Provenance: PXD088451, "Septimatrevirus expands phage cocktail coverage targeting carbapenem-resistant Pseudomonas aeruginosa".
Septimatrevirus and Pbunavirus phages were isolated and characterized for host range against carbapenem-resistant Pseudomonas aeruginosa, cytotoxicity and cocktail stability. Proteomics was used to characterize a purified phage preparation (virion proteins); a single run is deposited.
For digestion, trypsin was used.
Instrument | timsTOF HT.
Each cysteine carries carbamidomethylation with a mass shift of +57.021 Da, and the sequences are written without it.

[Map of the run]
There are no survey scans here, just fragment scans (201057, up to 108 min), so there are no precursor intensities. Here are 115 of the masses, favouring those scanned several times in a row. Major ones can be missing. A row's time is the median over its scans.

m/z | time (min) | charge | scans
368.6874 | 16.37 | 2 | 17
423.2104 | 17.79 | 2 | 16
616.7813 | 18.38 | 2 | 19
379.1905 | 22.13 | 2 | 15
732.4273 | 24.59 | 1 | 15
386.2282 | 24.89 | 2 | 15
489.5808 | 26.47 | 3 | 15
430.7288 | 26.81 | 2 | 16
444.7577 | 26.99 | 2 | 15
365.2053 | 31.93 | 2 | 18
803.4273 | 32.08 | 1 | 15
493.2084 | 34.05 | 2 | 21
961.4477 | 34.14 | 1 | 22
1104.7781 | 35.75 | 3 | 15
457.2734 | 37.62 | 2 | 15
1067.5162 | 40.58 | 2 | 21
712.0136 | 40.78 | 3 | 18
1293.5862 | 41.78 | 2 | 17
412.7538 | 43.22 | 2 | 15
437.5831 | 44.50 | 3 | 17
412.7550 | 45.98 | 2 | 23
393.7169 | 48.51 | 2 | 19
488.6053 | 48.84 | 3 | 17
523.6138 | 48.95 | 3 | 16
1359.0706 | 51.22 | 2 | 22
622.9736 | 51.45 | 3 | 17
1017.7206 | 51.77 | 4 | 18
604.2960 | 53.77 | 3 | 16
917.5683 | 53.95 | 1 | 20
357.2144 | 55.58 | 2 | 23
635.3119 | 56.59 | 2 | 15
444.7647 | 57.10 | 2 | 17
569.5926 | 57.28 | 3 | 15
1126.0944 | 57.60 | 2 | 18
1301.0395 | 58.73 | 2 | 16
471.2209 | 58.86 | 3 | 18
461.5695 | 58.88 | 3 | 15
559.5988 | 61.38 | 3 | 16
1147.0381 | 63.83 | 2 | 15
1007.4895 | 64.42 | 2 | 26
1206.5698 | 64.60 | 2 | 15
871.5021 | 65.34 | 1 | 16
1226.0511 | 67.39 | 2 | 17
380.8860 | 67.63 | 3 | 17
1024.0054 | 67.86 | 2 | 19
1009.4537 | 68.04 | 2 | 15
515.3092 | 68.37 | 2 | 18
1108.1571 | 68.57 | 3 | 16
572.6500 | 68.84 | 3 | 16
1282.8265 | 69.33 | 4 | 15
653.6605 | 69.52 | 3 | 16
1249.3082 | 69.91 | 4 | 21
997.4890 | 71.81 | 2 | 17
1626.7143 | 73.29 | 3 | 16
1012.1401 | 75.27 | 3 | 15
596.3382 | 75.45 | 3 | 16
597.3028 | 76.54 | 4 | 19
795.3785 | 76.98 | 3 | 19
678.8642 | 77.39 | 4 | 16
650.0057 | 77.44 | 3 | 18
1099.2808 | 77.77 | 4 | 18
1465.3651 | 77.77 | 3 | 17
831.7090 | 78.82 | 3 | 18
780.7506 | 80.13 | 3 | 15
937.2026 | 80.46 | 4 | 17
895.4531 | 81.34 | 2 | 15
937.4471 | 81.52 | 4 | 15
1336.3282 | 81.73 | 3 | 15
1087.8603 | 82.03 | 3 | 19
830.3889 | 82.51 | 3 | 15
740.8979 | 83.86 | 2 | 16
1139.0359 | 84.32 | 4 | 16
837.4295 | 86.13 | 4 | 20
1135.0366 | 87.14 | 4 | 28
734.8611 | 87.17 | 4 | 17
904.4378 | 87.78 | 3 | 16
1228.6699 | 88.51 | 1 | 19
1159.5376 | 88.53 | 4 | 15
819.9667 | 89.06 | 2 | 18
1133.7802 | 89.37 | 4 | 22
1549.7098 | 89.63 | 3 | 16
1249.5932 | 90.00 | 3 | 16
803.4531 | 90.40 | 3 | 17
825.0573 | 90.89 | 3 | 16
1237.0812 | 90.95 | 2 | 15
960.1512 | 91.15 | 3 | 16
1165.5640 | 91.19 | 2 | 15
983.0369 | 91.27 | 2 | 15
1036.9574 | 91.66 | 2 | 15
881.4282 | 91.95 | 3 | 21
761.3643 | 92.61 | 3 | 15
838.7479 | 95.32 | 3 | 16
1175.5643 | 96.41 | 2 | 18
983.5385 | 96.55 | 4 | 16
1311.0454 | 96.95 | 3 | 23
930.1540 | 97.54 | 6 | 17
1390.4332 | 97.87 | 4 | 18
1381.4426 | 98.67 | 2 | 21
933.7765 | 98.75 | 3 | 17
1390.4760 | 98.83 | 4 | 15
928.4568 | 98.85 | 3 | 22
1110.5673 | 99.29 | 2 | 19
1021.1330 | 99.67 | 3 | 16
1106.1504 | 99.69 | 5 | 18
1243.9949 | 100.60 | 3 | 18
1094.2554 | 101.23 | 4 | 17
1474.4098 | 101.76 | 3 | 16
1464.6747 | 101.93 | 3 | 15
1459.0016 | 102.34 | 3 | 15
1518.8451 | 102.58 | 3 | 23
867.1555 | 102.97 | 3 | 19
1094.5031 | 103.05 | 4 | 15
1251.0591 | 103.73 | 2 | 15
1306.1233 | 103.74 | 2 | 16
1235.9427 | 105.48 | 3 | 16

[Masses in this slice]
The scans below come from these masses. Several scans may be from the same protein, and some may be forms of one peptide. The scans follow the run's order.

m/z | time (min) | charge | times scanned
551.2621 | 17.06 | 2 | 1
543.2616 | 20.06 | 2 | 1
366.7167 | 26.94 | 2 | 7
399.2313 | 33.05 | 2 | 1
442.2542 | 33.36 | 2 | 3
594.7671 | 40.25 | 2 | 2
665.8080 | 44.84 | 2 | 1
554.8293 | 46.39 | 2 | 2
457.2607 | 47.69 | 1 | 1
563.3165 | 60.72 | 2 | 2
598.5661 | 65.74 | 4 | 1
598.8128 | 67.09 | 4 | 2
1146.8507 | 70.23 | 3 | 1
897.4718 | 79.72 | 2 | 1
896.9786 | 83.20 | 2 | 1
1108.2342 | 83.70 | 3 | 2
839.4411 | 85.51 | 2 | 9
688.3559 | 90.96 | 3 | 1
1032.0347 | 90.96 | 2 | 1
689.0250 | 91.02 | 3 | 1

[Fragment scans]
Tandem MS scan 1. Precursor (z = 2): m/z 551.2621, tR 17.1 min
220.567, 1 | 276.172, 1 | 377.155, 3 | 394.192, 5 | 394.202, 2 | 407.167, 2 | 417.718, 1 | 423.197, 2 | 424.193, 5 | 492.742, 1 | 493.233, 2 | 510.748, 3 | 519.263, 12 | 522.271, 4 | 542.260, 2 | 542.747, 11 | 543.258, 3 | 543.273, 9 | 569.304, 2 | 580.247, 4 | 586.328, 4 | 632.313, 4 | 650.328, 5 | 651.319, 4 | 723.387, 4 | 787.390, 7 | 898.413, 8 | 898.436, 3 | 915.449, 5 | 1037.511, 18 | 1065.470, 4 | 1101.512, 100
Labelled peaks: {"423.197": "y3 +M(ox)TR", "522.271": "y4 +V", "650.328": "y5 +Q", "787.390": "y6 +H", "394.202": "y6^2", "915.449": "y7 +Q", "580.247": "b5", "586.328": "y5-CH4SO", "632.313": "y5-H2O", "723.387": "y6-CH4SO", "898.413": "y7-NH3", "519.263": "prec-CH4SO^2", "542.260": "prec-H2O^2", "542.747": "prec-NH3^2", "1101.512": "prec"}
Putative IDs:
1. GEQHQVM(ox)TR (confidence 0.99)

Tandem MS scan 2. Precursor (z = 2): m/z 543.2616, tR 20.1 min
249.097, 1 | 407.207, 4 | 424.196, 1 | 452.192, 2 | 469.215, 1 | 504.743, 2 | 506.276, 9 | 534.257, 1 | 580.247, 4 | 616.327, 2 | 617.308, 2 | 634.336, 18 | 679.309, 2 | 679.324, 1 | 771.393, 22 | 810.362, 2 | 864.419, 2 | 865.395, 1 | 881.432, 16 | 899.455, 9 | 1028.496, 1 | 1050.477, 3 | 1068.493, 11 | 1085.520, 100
Against scan 1, this peptide measures about 16.00 Da lighter. The peaks in common include that scan's b5. Moved by the same mass: that scan's y3 to 407.207, y4 to 506.276, y5 to 634.336, y6 to 771.393, y7 to 899.455.
Labelled peaks: {"407.207": "y3 +MTR", "506.276": "y4 +V", "634.336": "y5 +Q", "771.393": "y6 +H", "899.455": "y7 +Q", "1028.496": "y8 +E", "452.192": "b4", "580.247": "b5 +Q", "679.309": "b6 +V", "810.362": "b7 +M", "616.327": "y5-H2O", "617.308": "y5-NH3", "881.432": "y7-H2O", "424.196": "a4", "534.257": "prec-H2O^2", "1085.520": "prec"}
Putative IDs:
1. GEQHQVMTR (confidence 0.99)

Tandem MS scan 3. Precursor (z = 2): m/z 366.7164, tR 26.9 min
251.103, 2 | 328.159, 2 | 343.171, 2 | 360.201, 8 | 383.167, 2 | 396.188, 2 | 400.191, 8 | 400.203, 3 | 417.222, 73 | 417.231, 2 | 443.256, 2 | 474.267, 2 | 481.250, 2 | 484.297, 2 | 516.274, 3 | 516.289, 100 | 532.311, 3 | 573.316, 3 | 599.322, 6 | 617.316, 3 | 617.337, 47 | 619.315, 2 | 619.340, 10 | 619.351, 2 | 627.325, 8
Labelled peaks: {"360.201": "y4", "417.222": "y5 +G", "516.289": "y6 +V", "617.337": "y7 +T", "343.171": "y4-NH3", "400.191": "y5-NH3", "599.322": "y7-H2O"}
Putative IDs:
1. LTVGGGAR selected as M+2 (confidence 0.99)

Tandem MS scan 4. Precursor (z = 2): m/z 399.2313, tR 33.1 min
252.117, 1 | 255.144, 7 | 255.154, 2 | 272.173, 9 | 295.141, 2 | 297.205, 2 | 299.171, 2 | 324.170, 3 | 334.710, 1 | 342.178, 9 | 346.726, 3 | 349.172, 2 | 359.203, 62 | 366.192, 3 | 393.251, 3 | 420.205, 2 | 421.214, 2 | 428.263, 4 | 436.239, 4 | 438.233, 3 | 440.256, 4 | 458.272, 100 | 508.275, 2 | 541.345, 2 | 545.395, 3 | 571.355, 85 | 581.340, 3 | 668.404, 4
Labelled peaks: {"272.173": "y2 +PR", "359.203": "y3 +S", "458.272": "y4 +V", "571.355": "y5 +I", "668.404": "y6 +P", "334.710": "y6^2", "255.144": "y2-NH3", "342.178": "y3-NH3", "440.256": "y4-H2O", "508.275": "b5-H2O"}
Putative IDs:
1. EPIVSPR (confidence 0.99)

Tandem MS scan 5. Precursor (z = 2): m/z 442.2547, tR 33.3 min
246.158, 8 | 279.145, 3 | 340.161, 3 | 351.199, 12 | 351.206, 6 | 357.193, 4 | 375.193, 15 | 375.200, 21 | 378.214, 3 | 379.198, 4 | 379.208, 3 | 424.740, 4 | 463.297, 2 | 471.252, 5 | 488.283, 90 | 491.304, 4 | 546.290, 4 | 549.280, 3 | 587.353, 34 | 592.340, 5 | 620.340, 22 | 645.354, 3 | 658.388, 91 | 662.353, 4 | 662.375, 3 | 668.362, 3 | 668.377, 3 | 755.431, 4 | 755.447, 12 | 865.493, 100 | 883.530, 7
Labelled peaks: {"246.158": "y2 +AR", "375.200": "y3 +E", "488.283": "y4 +I", "587.353": "y5 +V", "658.388": "y6 +A", "755.447": "y7 +P", "357.193": "y3-H2O", "471.252": "y4-NH3", "279.145": "b3-H2O", "378.214": "b4-H2O", "379.198": "b4-NH3", "491.304": "b5-H2O", "620.340": "b6-H2O"}
Putative IDs:
1. QPAVIEAR (confidence 0.99)

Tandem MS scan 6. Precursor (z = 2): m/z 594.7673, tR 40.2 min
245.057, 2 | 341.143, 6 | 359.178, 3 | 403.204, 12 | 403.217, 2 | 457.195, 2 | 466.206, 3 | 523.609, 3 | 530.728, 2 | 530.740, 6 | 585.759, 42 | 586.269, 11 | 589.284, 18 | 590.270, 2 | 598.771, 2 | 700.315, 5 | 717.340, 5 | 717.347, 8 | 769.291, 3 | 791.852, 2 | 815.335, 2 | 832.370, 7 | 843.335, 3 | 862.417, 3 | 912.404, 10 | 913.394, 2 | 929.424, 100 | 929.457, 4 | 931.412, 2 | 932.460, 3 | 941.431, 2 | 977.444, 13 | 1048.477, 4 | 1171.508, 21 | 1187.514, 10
Labelled peaks: {"403.204": "y4", "589.284": "y5 +W", "717.340": "y6 +Q", "359.178": "y6^2", "832.370": "y7 +D", "929.424": "y8 +P", "530.740": "y9^2 +M", "843.335": "b7", "700.315": "y6-NH3", "815.335": "y7-NH3", "912.404": "y8-NH3", "769.291": "b6-NH3", "585.759": "prec-H2O^2", "341.143": "internal PDQ"}
Putative IDs:
1. QMPDQWGGNR (confidence 0.99)

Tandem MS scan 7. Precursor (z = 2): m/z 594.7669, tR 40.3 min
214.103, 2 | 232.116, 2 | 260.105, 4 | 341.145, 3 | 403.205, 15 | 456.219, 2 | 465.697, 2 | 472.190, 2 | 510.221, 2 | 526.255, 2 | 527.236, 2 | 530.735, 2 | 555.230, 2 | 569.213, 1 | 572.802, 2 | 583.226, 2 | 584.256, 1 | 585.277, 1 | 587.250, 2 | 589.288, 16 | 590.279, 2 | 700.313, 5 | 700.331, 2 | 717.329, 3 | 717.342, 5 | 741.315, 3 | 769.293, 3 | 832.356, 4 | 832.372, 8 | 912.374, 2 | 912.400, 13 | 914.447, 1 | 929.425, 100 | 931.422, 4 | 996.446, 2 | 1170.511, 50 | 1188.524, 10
Same precursor as scan 6 and at about the same time. Recurring here: scan 6's y4, y5, y6, y7, y8 and y9^2.
Labelled peaks: {"403.205": "y4", "589.288": "y5 +W", "717.342": "y6 +Q", "832.372": "y7 +D", "929.425": "y8 +P", "530.735": "y9^2 +M", "260.105": "b2 +QM", "472.190": "b4 +PD", "700.313": "y6-NH3", "912.400": "y8-NH3", "583.226": "b5-NH3", "769.293": "b6-NH3", "232.116": "a2", "1188.524": "prec", "341.145": "internal PDQ"}
Putative IDs:
1. QMPDQWGGNR (confidence 0.99)

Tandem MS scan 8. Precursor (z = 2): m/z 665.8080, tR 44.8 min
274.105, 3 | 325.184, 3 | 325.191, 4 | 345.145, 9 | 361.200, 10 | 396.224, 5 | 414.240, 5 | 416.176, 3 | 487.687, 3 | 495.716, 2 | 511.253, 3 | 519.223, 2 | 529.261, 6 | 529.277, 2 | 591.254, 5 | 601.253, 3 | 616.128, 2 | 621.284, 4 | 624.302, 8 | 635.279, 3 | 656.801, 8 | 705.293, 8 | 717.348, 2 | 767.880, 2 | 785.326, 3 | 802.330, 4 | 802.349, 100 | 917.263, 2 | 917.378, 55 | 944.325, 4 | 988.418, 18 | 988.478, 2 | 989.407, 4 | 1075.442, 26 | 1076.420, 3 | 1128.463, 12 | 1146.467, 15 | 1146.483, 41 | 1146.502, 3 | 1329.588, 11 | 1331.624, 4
Labelled peaks: {"361.200": "y2 +WR", "591.254": "y4 +DD", "705.293": "y5 +N", "802.349": "y6 +P", "917.378": "y7 +D", "988.418": "y8 +A", "1075.442": "y9 +S", "1146.483": "y10 +A", "414.240": "b5", "529.261": "b6 +D", "785.326": "y6-NH3", "1128.463": "y10-H2O", "621.284": "y11-H2O^2", "325.184": "b4-H2O", "396.224": "b5-H2O", "511.253": "b6-H2O", "656.801": "prec-H2O^2", "274.105": "internal SAD"}
Putative IDs:
1. AIASADPNDDWR (confidence 0.99)

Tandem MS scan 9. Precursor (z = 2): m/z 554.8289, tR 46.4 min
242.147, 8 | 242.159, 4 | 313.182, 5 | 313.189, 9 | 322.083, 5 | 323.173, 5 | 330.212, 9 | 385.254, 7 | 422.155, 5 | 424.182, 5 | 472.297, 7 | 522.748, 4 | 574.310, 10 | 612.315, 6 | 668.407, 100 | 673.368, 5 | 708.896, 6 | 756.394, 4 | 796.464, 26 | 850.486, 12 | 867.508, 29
Labelled peaks: {"385.254": "y3 +PLR", "472.297": "y4 +S", "668.407": "y6 +PV", "796.464": "y7 +Q", "867.508": "y8 +A", "242.147": "b3 +AAV", "313.189": "b4 +A", "850.486": "y8-NH3"}
Putative IDs:
1. AAVAQPVSPLR (confidence 0.99)

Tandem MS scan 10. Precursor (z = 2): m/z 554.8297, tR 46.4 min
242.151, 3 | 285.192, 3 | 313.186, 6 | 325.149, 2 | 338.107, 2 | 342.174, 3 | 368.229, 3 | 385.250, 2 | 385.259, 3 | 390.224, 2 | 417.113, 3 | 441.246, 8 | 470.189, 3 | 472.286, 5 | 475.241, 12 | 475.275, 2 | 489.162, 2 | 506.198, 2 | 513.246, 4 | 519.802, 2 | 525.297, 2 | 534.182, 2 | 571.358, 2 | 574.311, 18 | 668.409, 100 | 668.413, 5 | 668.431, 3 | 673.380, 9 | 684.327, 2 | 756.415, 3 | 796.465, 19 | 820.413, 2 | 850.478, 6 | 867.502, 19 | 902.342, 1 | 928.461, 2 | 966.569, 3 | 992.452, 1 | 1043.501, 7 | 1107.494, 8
Same precursor as scan 9 and at about the same time. The peaks in common include that scan's b3, b4, y3, y4, y6, y7 and y8.
Labelled peaks: {"385.259": "y3 +PLR", "472.286": "y4 +S", "571.358": "y5 +V", "668.409": "y6 +P", "796.465": "y7 +Q", "867.502": "y8 +A", "966.569": "y9 +V", "242.151": "b3 +AAV", "313.186": "b4 +A", "441.246": "b5 +Q", "368.229": "y3-NH3", "390.224": "y7-NH3^2", "850.478": "y8-NH3", "475.275": "y9-NH3^2", "285.192": "a4"}
Putative IDs:
1. AAVAQPVSPLR (confidence 0.99)

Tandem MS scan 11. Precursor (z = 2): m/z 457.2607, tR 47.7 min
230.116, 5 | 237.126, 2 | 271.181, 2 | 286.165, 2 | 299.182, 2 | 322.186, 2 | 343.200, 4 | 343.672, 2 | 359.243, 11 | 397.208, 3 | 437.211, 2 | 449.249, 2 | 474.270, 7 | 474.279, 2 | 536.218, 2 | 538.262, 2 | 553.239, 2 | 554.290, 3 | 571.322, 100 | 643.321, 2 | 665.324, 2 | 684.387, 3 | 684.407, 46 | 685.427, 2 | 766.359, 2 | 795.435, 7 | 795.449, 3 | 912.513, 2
Labelled peaks: {"359.243": "y3 +ALR", "474.270": "y4 +D", "571.322": "y5 +P", "286.165": "y5^2", "684.407": "y6 +L", "230.116": "b2 +TQ", "343.200": "b3 +L", "271.181": "y2-NH3", "554.290": "y5-NH3", "795.435": "y7-NH3", "538.262": "b5-NH3", "397.208": "internal LPDA"}
Putative IDs:
1. TQLPDALR (confidence 0.99)

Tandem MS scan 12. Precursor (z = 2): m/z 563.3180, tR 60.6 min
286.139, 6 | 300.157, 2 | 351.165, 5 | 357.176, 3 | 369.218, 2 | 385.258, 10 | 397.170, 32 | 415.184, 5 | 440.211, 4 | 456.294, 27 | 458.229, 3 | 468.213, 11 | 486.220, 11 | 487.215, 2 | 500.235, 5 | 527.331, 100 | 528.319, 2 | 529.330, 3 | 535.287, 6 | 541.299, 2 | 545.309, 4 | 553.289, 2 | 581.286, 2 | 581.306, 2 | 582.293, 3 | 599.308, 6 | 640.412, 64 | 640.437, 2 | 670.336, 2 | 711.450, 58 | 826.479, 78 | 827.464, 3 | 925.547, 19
Labelled peaks: {"385.258": "y3 +LPR", "456.294": "y4 +A", "527.331": "y5 +A", "640.412": "y6 +I", "711.450": "y7 +A", "826.479": "y8 +D", "925.547": "y9 +V", "300.157": "b3 +EAV", "415.184": "b4 +D", "486.220": "b5 +A", "599.308": "b6 +I", "670.336": "b7 +A", "397.170": "b4-H2O", "468.213": "b5-H2O", "581.286": "b6-H2O", "458.229": "a5", "286.139": "internal AVD", "357.176": "internal AVDA"}
Putative IDs:
1. EAVDAIAALPR (confidence 0.99)

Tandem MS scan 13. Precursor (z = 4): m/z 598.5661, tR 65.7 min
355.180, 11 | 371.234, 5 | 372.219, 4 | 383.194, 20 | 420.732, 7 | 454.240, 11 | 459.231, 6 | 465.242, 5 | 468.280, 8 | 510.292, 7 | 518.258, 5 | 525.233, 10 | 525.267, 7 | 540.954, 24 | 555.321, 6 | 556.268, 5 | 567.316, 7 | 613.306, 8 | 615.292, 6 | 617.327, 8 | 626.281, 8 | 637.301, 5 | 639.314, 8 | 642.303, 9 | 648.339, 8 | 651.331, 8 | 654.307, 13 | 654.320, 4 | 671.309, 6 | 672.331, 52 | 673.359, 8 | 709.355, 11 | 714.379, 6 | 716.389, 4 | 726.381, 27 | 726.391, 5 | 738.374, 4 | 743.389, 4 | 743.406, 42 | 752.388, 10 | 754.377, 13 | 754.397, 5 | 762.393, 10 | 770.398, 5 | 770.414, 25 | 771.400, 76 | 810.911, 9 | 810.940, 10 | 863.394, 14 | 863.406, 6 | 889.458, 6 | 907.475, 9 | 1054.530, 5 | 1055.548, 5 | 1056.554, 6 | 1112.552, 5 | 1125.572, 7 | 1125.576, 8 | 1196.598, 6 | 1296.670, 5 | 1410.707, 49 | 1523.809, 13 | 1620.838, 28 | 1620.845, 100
Labelled peaks: {"510.292": "y4", "673.359": "y5 +Y", "770.414": "y6 +P", "907.475": "y7 +H", "454.240": "y7^2", "1054.530": "y8 +F", "1125.572": "y9 +A", "648.339": "y11^2 +GI", "1410.707": "y12 +D", "1523.809": "y13 +L", "762.393": "y13^2", "1620.845": "y14 +P", "810.911": "y14^2", "540.954": "y14^3", "372.219": "b3 +KKD", "672.331": "b6 +ENG", "771.400": "b7 +V", "752.388": "y6-H2O", "889.458": "y7-H2O", "654.320": "b6-H2O", "754.377": "b7-NH3", "743.406": "a7", "383.194": "internal PLDG", "525.233": "internal PYYT", "567.316": "internal PLDGIA"}
Putative IDs:
1. KKDENGVPLDGIAFHPYYTVK (confidence 0.99)

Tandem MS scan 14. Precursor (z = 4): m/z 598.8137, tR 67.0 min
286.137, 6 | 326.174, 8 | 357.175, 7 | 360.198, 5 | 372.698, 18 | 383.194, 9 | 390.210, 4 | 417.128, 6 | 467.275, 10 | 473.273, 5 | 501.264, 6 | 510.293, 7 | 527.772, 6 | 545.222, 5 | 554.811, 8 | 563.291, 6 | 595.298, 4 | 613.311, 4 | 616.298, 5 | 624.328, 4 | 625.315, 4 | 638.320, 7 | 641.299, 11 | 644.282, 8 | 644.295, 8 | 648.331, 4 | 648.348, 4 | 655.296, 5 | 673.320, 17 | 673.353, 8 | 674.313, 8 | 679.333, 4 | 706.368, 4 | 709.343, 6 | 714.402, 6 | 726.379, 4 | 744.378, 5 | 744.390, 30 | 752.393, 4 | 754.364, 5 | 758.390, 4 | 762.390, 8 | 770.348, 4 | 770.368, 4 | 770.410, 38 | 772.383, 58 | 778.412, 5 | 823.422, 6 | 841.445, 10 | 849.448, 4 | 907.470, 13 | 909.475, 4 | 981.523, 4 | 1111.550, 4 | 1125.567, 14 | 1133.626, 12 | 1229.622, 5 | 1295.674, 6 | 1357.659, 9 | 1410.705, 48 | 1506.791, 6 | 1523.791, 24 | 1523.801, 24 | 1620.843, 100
Against scan 13, the neutral mass is about 0.99 Da heavier. The peaks in common include that scan's y6, y7, y9, y11^2, y12, y13, y13^2 and y14. Shifted by that mass: that scan's b6 to 673.320, b7 to 772.383.
Labelled peaks: {"510.293": "y4", "673.353": "y5 +Y", "770.410": "y6 +P", "907.470": "y7 +H", "527.772": "y8^2 +F", "1125.567": "y9 +A", "563.291": "y9^2", "1295.674": "y11 +GI", "648.348": "y11^2", "1410.705": "y12 +D", "1523.791": "y13 +L", "762.390": "y13^2", "1620.843": "y14 +P", "501.264": "b4", "616.298": "b5 +N(deam)", "673.320": "b6 +G", "772.383": "b7 +V", "752.393": "y6-H2O", "655.296": "b6-H2O", "754.364": "b7-H2O", "473.273": "a4", "744.390": "a7", "326.174": "internal PLD", "357.175": "internal DGIA", "383.194": "internal PLDG", "417.128": "internal DEN(deam)G"}
Putative IDs:
1. KKDEN(deam)GVPLDGIAFHPYYTVK (confidence 0.90)

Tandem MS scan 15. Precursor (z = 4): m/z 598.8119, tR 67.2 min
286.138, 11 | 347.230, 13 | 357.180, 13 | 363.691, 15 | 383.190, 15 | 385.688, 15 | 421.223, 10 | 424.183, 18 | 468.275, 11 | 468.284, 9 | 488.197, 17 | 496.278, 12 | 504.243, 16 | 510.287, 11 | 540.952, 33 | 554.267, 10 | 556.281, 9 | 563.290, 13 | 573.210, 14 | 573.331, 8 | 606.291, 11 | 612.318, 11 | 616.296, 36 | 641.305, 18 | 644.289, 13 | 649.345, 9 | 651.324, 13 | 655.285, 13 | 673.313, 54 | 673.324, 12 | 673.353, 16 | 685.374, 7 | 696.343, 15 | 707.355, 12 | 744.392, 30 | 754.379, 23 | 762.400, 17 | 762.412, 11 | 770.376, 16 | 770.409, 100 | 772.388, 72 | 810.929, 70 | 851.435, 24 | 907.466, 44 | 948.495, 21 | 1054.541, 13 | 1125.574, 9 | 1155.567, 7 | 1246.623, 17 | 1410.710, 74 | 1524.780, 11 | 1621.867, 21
Same precursor as scan 14 and at about the same time. The peaks in common include scan 14's y4, y5, y6, y7, y9, y9^2, y12 and y13^2.
Labelled peaks: {"347.230": "y3 +TVK", "510.287": "y4 +Y", "673.353": "y5 +Y", "770.409": "y6 +P", "907.466": "y7 +H", "1054.541": "y8 +F", "1125.574": "y9 +A", "563.290": "y9^2", "1410.710": "y12 +DGI", "762.400": "y13^2 +L", "810.929": "y14^2 +P", "540.952": "y14^3", "616.296": "b5", "673.313": "b6 +G", "772.388": "b7 +V", "754.379": "b7-H2O", "851.435": "b8-H2O", "744.392": "a7", "286.138": "internal LDG", "357.180": "internal DGIA", "383.190": "internal PLDG", "488.197": "internal KDEN(deam)", "496.278": "internal PLDGI"}
Putative IDs:
1. KKDEN(deam)GVPLDGIAFHPYYTVK (confidence 0.60)

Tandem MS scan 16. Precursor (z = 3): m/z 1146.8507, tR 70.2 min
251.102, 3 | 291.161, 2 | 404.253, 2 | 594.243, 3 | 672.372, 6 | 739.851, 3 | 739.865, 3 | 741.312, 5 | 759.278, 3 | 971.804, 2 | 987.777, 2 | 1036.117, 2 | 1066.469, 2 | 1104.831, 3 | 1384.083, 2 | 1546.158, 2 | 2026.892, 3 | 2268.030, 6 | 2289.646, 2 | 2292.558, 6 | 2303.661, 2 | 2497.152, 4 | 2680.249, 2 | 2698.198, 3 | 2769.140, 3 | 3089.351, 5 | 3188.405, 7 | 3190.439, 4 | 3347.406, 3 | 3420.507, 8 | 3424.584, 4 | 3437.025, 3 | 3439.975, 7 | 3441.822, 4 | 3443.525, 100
Labelled peaks: none made
Putative IDs: no reliable match

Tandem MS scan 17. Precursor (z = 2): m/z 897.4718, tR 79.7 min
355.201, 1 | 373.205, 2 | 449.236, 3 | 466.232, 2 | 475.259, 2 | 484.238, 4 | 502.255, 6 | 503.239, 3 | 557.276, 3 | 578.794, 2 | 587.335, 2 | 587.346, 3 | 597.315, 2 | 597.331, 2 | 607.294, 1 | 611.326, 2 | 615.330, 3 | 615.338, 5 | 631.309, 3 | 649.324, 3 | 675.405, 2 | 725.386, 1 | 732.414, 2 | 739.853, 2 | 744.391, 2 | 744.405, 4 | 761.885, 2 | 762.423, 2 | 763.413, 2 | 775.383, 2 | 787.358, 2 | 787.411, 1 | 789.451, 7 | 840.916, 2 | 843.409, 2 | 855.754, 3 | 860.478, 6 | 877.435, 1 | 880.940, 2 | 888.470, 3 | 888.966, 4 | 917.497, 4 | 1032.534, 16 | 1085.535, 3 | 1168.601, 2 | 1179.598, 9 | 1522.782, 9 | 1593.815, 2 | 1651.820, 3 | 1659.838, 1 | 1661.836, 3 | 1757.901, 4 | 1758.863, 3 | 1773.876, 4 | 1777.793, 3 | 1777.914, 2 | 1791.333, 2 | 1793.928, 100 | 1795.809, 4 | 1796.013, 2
Labelled peaks: {"449.236": "y4", "675.405": "y6 +LL", "732.414": "y7 +G", "789.451": "y8 +G", "860.478": "y9 +A", "917.497": "y10 +G", "1032.534": "y11 +N(deam)", "1179.598": "y12 +F", "1522.782": "y15 +TEL", "761.885": "y15^2", "1593.815": "y16 +A", "840.916": "y17^2 +S", "373.205": "b4", "502.255": "b5 +E", "615.338": "b6 +L", "877.435": "b8 +FN(deam)", "355.201": "b4-H2O", "484.238": "b5-H2O", "597.331": "b6-H2O", "744.391": "b7-H2O", "888.470": "prec-H2O^2", "888.966": "prec-NH3^2", "1793.928": "prec"}
Putative IDs:
1. LSATELFN(deam)GAGGLLSSQK (confidence 0.99)

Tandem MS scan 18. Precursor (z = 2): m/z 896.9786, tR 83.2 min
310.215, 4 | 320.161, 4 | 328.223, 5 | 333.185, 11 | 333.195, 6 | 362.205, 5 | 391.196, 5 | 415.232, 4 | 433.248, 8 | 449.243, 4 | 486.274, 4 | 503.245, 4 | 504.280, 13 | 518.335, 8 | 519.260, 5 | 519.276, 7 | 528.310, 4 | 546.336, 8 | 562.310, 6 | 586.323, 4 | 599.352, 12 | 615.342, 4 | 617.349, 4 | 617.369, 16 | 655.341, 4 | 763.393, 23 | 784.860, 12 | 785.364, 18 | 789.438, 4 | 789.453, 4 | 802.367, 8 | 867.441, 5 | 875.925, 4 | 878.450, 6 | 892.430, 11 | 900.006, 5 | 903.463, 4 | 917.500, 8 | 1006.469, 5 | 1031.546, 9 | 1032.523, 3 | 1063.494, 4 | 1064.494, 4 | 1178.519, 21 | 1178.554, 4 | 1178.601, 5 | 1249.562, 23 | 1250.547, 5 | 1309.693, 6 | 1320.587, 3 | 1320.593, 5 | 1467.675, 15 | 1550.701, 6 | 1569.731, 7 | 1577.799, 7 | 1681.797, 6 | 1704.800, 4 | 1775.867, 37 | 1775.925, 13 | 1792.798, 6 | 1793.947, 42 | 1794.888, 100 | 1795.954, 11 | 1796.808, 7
Against scan 17, this peptide measures about 0.99 Da lighter. Shared peaks include scan 17's b6, y4, y8 and y10. Shifted by that mass: scan 17's y11 to 1031.546, y12 to 1178.601.
Labelled peaks: {"362.205": "y3 +SQK", "449.243": "y4 +S", "562.310": "y5 +L", "789.453": "y8 +GGL", "917.500": "y10 +GA", "1031.546": "y11 +N", "1178.601": "y12 +F", "615.342": "b6"}
Putative IDs:
1. LSATELFNGAGGLLSSQK (confidence 0.80)

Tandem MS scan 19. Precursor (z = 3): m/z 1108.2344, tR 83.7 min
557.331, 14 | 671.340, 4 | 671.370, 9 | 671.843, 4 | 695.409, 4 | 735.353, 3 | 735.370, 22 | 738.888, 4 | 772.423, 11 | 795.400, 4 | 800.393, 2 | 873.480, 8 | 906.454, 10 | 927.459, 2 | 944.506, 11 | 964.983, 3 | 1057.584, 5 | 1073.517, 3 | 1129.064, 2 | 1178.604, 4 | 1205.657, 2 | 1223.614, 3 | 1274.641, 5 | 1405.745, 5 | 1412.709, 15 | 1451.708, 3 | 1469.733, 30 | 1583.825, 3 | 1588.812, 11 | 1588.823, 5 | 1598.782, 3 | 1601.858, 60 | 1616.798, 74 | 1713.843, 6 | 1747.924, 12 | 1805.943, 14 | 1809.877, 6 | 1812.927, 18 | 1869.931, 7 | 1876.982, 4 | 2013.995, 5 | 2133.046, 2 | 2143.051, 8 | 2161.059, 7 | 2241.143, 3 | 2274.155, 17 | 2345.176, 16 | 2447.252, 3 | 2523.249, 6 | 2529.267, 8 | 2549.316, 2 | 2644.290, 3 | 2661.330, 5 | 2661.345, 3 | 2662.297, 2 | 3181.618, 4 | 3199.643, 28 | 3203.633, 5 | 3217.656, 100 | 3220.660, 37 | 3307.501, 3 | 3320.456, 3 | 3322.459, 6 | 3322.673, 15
Labelled peaks: none made
Putative IDs: unidentified

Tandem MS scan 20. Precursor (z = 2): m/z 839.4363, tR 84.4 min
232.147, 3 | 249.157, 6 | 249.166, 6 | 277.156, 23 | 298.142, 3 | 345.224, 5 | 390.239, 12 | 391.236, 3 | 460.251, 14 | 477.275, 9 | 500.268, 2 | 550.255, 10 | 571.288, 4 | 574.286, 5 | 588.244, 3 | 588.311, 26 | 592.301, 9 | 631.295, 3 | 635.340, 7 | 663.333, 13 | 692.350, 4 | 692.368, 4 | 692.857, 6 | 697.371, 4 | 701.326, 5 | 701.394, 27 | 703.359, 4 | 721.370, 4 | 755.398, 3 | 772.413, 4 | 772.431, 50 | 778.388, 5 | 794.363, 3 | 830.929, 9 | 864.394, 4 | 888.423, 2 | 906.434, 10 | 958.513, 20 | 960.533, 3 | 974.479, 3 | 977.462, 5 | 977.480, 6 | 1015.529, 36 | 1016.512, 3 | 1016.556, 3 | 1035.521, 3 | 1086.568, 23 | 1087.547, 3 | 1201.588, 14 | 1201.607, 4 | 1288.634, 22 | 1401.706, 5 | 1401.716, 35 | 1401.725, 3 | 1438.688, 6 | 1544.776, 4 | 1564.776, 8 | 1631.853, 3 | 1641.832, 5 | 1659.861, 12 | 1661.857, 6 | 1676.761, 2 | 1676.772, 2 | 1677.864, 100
Labelled peaks: {"345.224": "y3 +IGR", "460.251": "y4 +D", "588.311": "y5 +Q", "701.394": "y6 +L", "772.431": "y7 +A", "958.513": "y8 +W", "1015.529": "y9 +G", "1086.568": "y10 +A", "1201.588": "y11 +D", "1288.634": "y12 +S", "1401.716": "y13 +L", "1564.776": "y14 +Y", "277.156": "b2 +LY", "390.239": "b3 +L", "477.275": "b4 +S", "592.301": "b5 +D", "663.333": "b6 +A", "906.434": "b8 +GW", "977.480": "b9 +A", "571.288": "y5-NH3", "755.398": "y7-NH3", "692.350": "y13-H2O^2", "692.857": "y13-NH3^2", "574.286": "b5-H2O", "888.423": "b8-H2O", "249.157": "a2", "635.340": "a6", "830.929": "prec-NH3^2", "1677.864": "prec"}
Putative IDs:
1. LYLSDAGWALQDIGR (confidence 0.99)

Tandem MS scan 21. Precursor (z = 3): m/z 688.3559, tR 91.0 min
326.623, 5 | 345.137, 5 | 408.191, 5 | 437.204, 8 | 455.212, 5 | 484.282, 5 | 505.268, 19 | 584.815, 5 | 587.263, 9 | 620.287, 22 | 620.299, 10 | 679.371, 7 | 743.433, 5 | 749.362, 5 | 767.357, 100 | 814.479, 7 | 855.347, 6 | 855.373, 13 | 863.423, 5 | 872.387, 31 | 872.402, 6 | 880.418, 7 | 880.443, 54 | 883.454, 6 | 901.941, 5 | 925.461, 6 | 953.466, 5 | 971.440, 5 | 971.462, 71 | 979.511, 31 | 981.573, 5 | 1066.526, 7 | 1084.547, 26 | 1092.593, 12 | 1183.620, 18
Labelled peaks: {"505.268": "y4", "620.287": "y5 +D", "767.357": "y6 +F", "880.443": "y7 +L", "979.511": "y8 +V", "1092.593": "y9 +L", "587.263": "b5", "872.387": "b8 +IDG", "971.462": "b9 +V", "1084.547": "b10 +L", "1183.620": "b11 +V", "863.423": "y7-NH3", "855.373": "b8-NH3", "1066.526": "b10-H2O"}
Putative IDs:
1. QVAQCIDGVLVLFDTEQK (confidence 0.90)

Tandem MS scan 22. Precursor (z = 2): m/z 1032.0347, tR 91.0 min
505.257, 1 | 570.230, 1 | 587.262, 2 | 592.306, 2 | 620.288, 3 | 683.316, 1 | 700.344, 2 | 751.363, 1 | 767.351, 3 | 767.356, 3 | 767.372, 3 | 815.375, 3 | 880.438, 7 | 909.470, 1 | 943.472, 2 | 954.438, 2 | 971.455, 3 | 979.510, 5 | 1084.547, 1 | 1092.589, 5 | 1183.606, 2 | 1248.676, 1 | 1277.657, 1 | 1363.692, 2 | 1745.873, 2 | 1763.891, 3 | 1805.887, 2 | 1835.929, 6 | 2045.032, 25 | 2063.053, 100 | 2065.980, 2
The same neutral mass as scan 21, in a different charge state and at about the same time. Shared peaks include that scan's b10, b11, y4, y5, y6, y7, y8 and y9.
Labelled peaks: {"505.257": "y4", "620.288": "y5 +D", "767.356": "y6 +F", "880.438": "y7 +L", "979.510": "y8 +V", "1092.589": "y9 +L", "1248.676": "y11 +GV", "1363.692": "y12 +D", "1835.929": "y16", "587.262": "b5", "700.344": "b6 +I", "815.375": "b7 +D", "971.455": "b9 +GV", "1084.547": "b10 +L", "1183.606": "b11 +V", "909.470": "y16-H2O^2", "570.230": "b5-NH3", "683.316": "b6-NH3", "954.438": "b9-NH3", "2063.053": "prec"}
Putative IDs:
1. QVAQCIDGVLVLFDTEQK (confidence 0.99)

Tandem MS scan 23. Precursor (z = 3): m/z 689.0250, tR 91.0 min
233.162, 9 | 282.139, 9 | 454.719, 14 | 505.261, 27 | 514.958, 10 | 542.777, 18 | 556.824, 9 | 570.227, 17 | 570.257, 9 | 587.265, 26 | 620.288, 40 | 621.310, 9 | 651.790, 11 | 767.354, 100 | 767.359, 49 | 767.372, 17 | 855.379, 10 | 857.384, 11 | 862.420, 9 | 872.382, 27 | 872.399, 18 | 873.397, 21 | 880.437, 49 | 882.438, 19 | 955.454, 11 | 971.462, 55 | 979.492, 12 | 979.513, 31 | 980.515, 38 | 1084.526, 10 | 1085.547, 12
Labelled peaks: {"505.261": "y4", "620.288": "y5 +D", "767.359": "y6 +F", "880.437": "y7 +L", "979.513": "y8 +V", "587.265": "b5", "872.399": "b8 +IDG", "971.462": "b9 +V", "1084.526": "b10 +L", "862.420": "y7-H2O", "282.139": "b3-NH3", "570.227": "b5-NH3", "855.379": "b8-NH3", "873.397": "b8 M+1", "980.515": "y8 M+1"}
Putative IDs:
1. QVAQCIDGVLVLFDTEQK selected as M+2 (confidence 0.90)

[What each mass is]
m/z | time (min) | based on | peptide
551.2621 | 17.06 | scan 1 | GEQHQVM(ox)TR
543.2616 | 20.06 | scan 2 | GEQHQVMTR
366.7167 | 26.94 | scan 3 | LTVGGGAR selected as M+2
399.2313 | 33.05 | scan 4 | EPIVSPR
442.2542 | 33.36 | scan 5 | QPAVIEAR
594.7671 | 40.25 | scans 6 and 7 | QMPDQWGGNR
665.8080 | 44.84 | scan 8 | AIASADPNDDWR
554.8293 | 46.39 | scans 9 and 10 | AAVAQPVSPLR
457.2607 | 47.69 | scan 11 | TQLPDALR
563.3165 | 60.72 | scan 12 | EAVDAIAALPR
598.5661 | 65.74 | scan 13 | KKDENGVPLDGIAFHPYYTVK
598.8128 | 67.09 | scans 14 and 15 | KKDEN(deam)GVPLDGIAFHPYYTVK
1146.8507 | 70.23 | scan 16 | unassigned
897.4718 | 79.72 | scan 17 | LSATELFN(deam)GAGGLLSSQK
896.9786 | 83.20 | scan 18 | LSATELFNGAGGLLSSQK (uncertain)
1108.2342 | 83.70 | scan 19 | unassigned
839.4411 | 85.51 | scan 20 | LYLSDAGWALQDIGR
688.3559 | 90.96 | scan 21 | QVAQCIDGVLVLFDTEQK
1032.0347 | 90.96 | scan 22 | QVAQCIDGVLVLFDTEQK
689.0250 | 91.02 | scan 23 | QVAQCIDGVLVLFDTEQK selected as M+2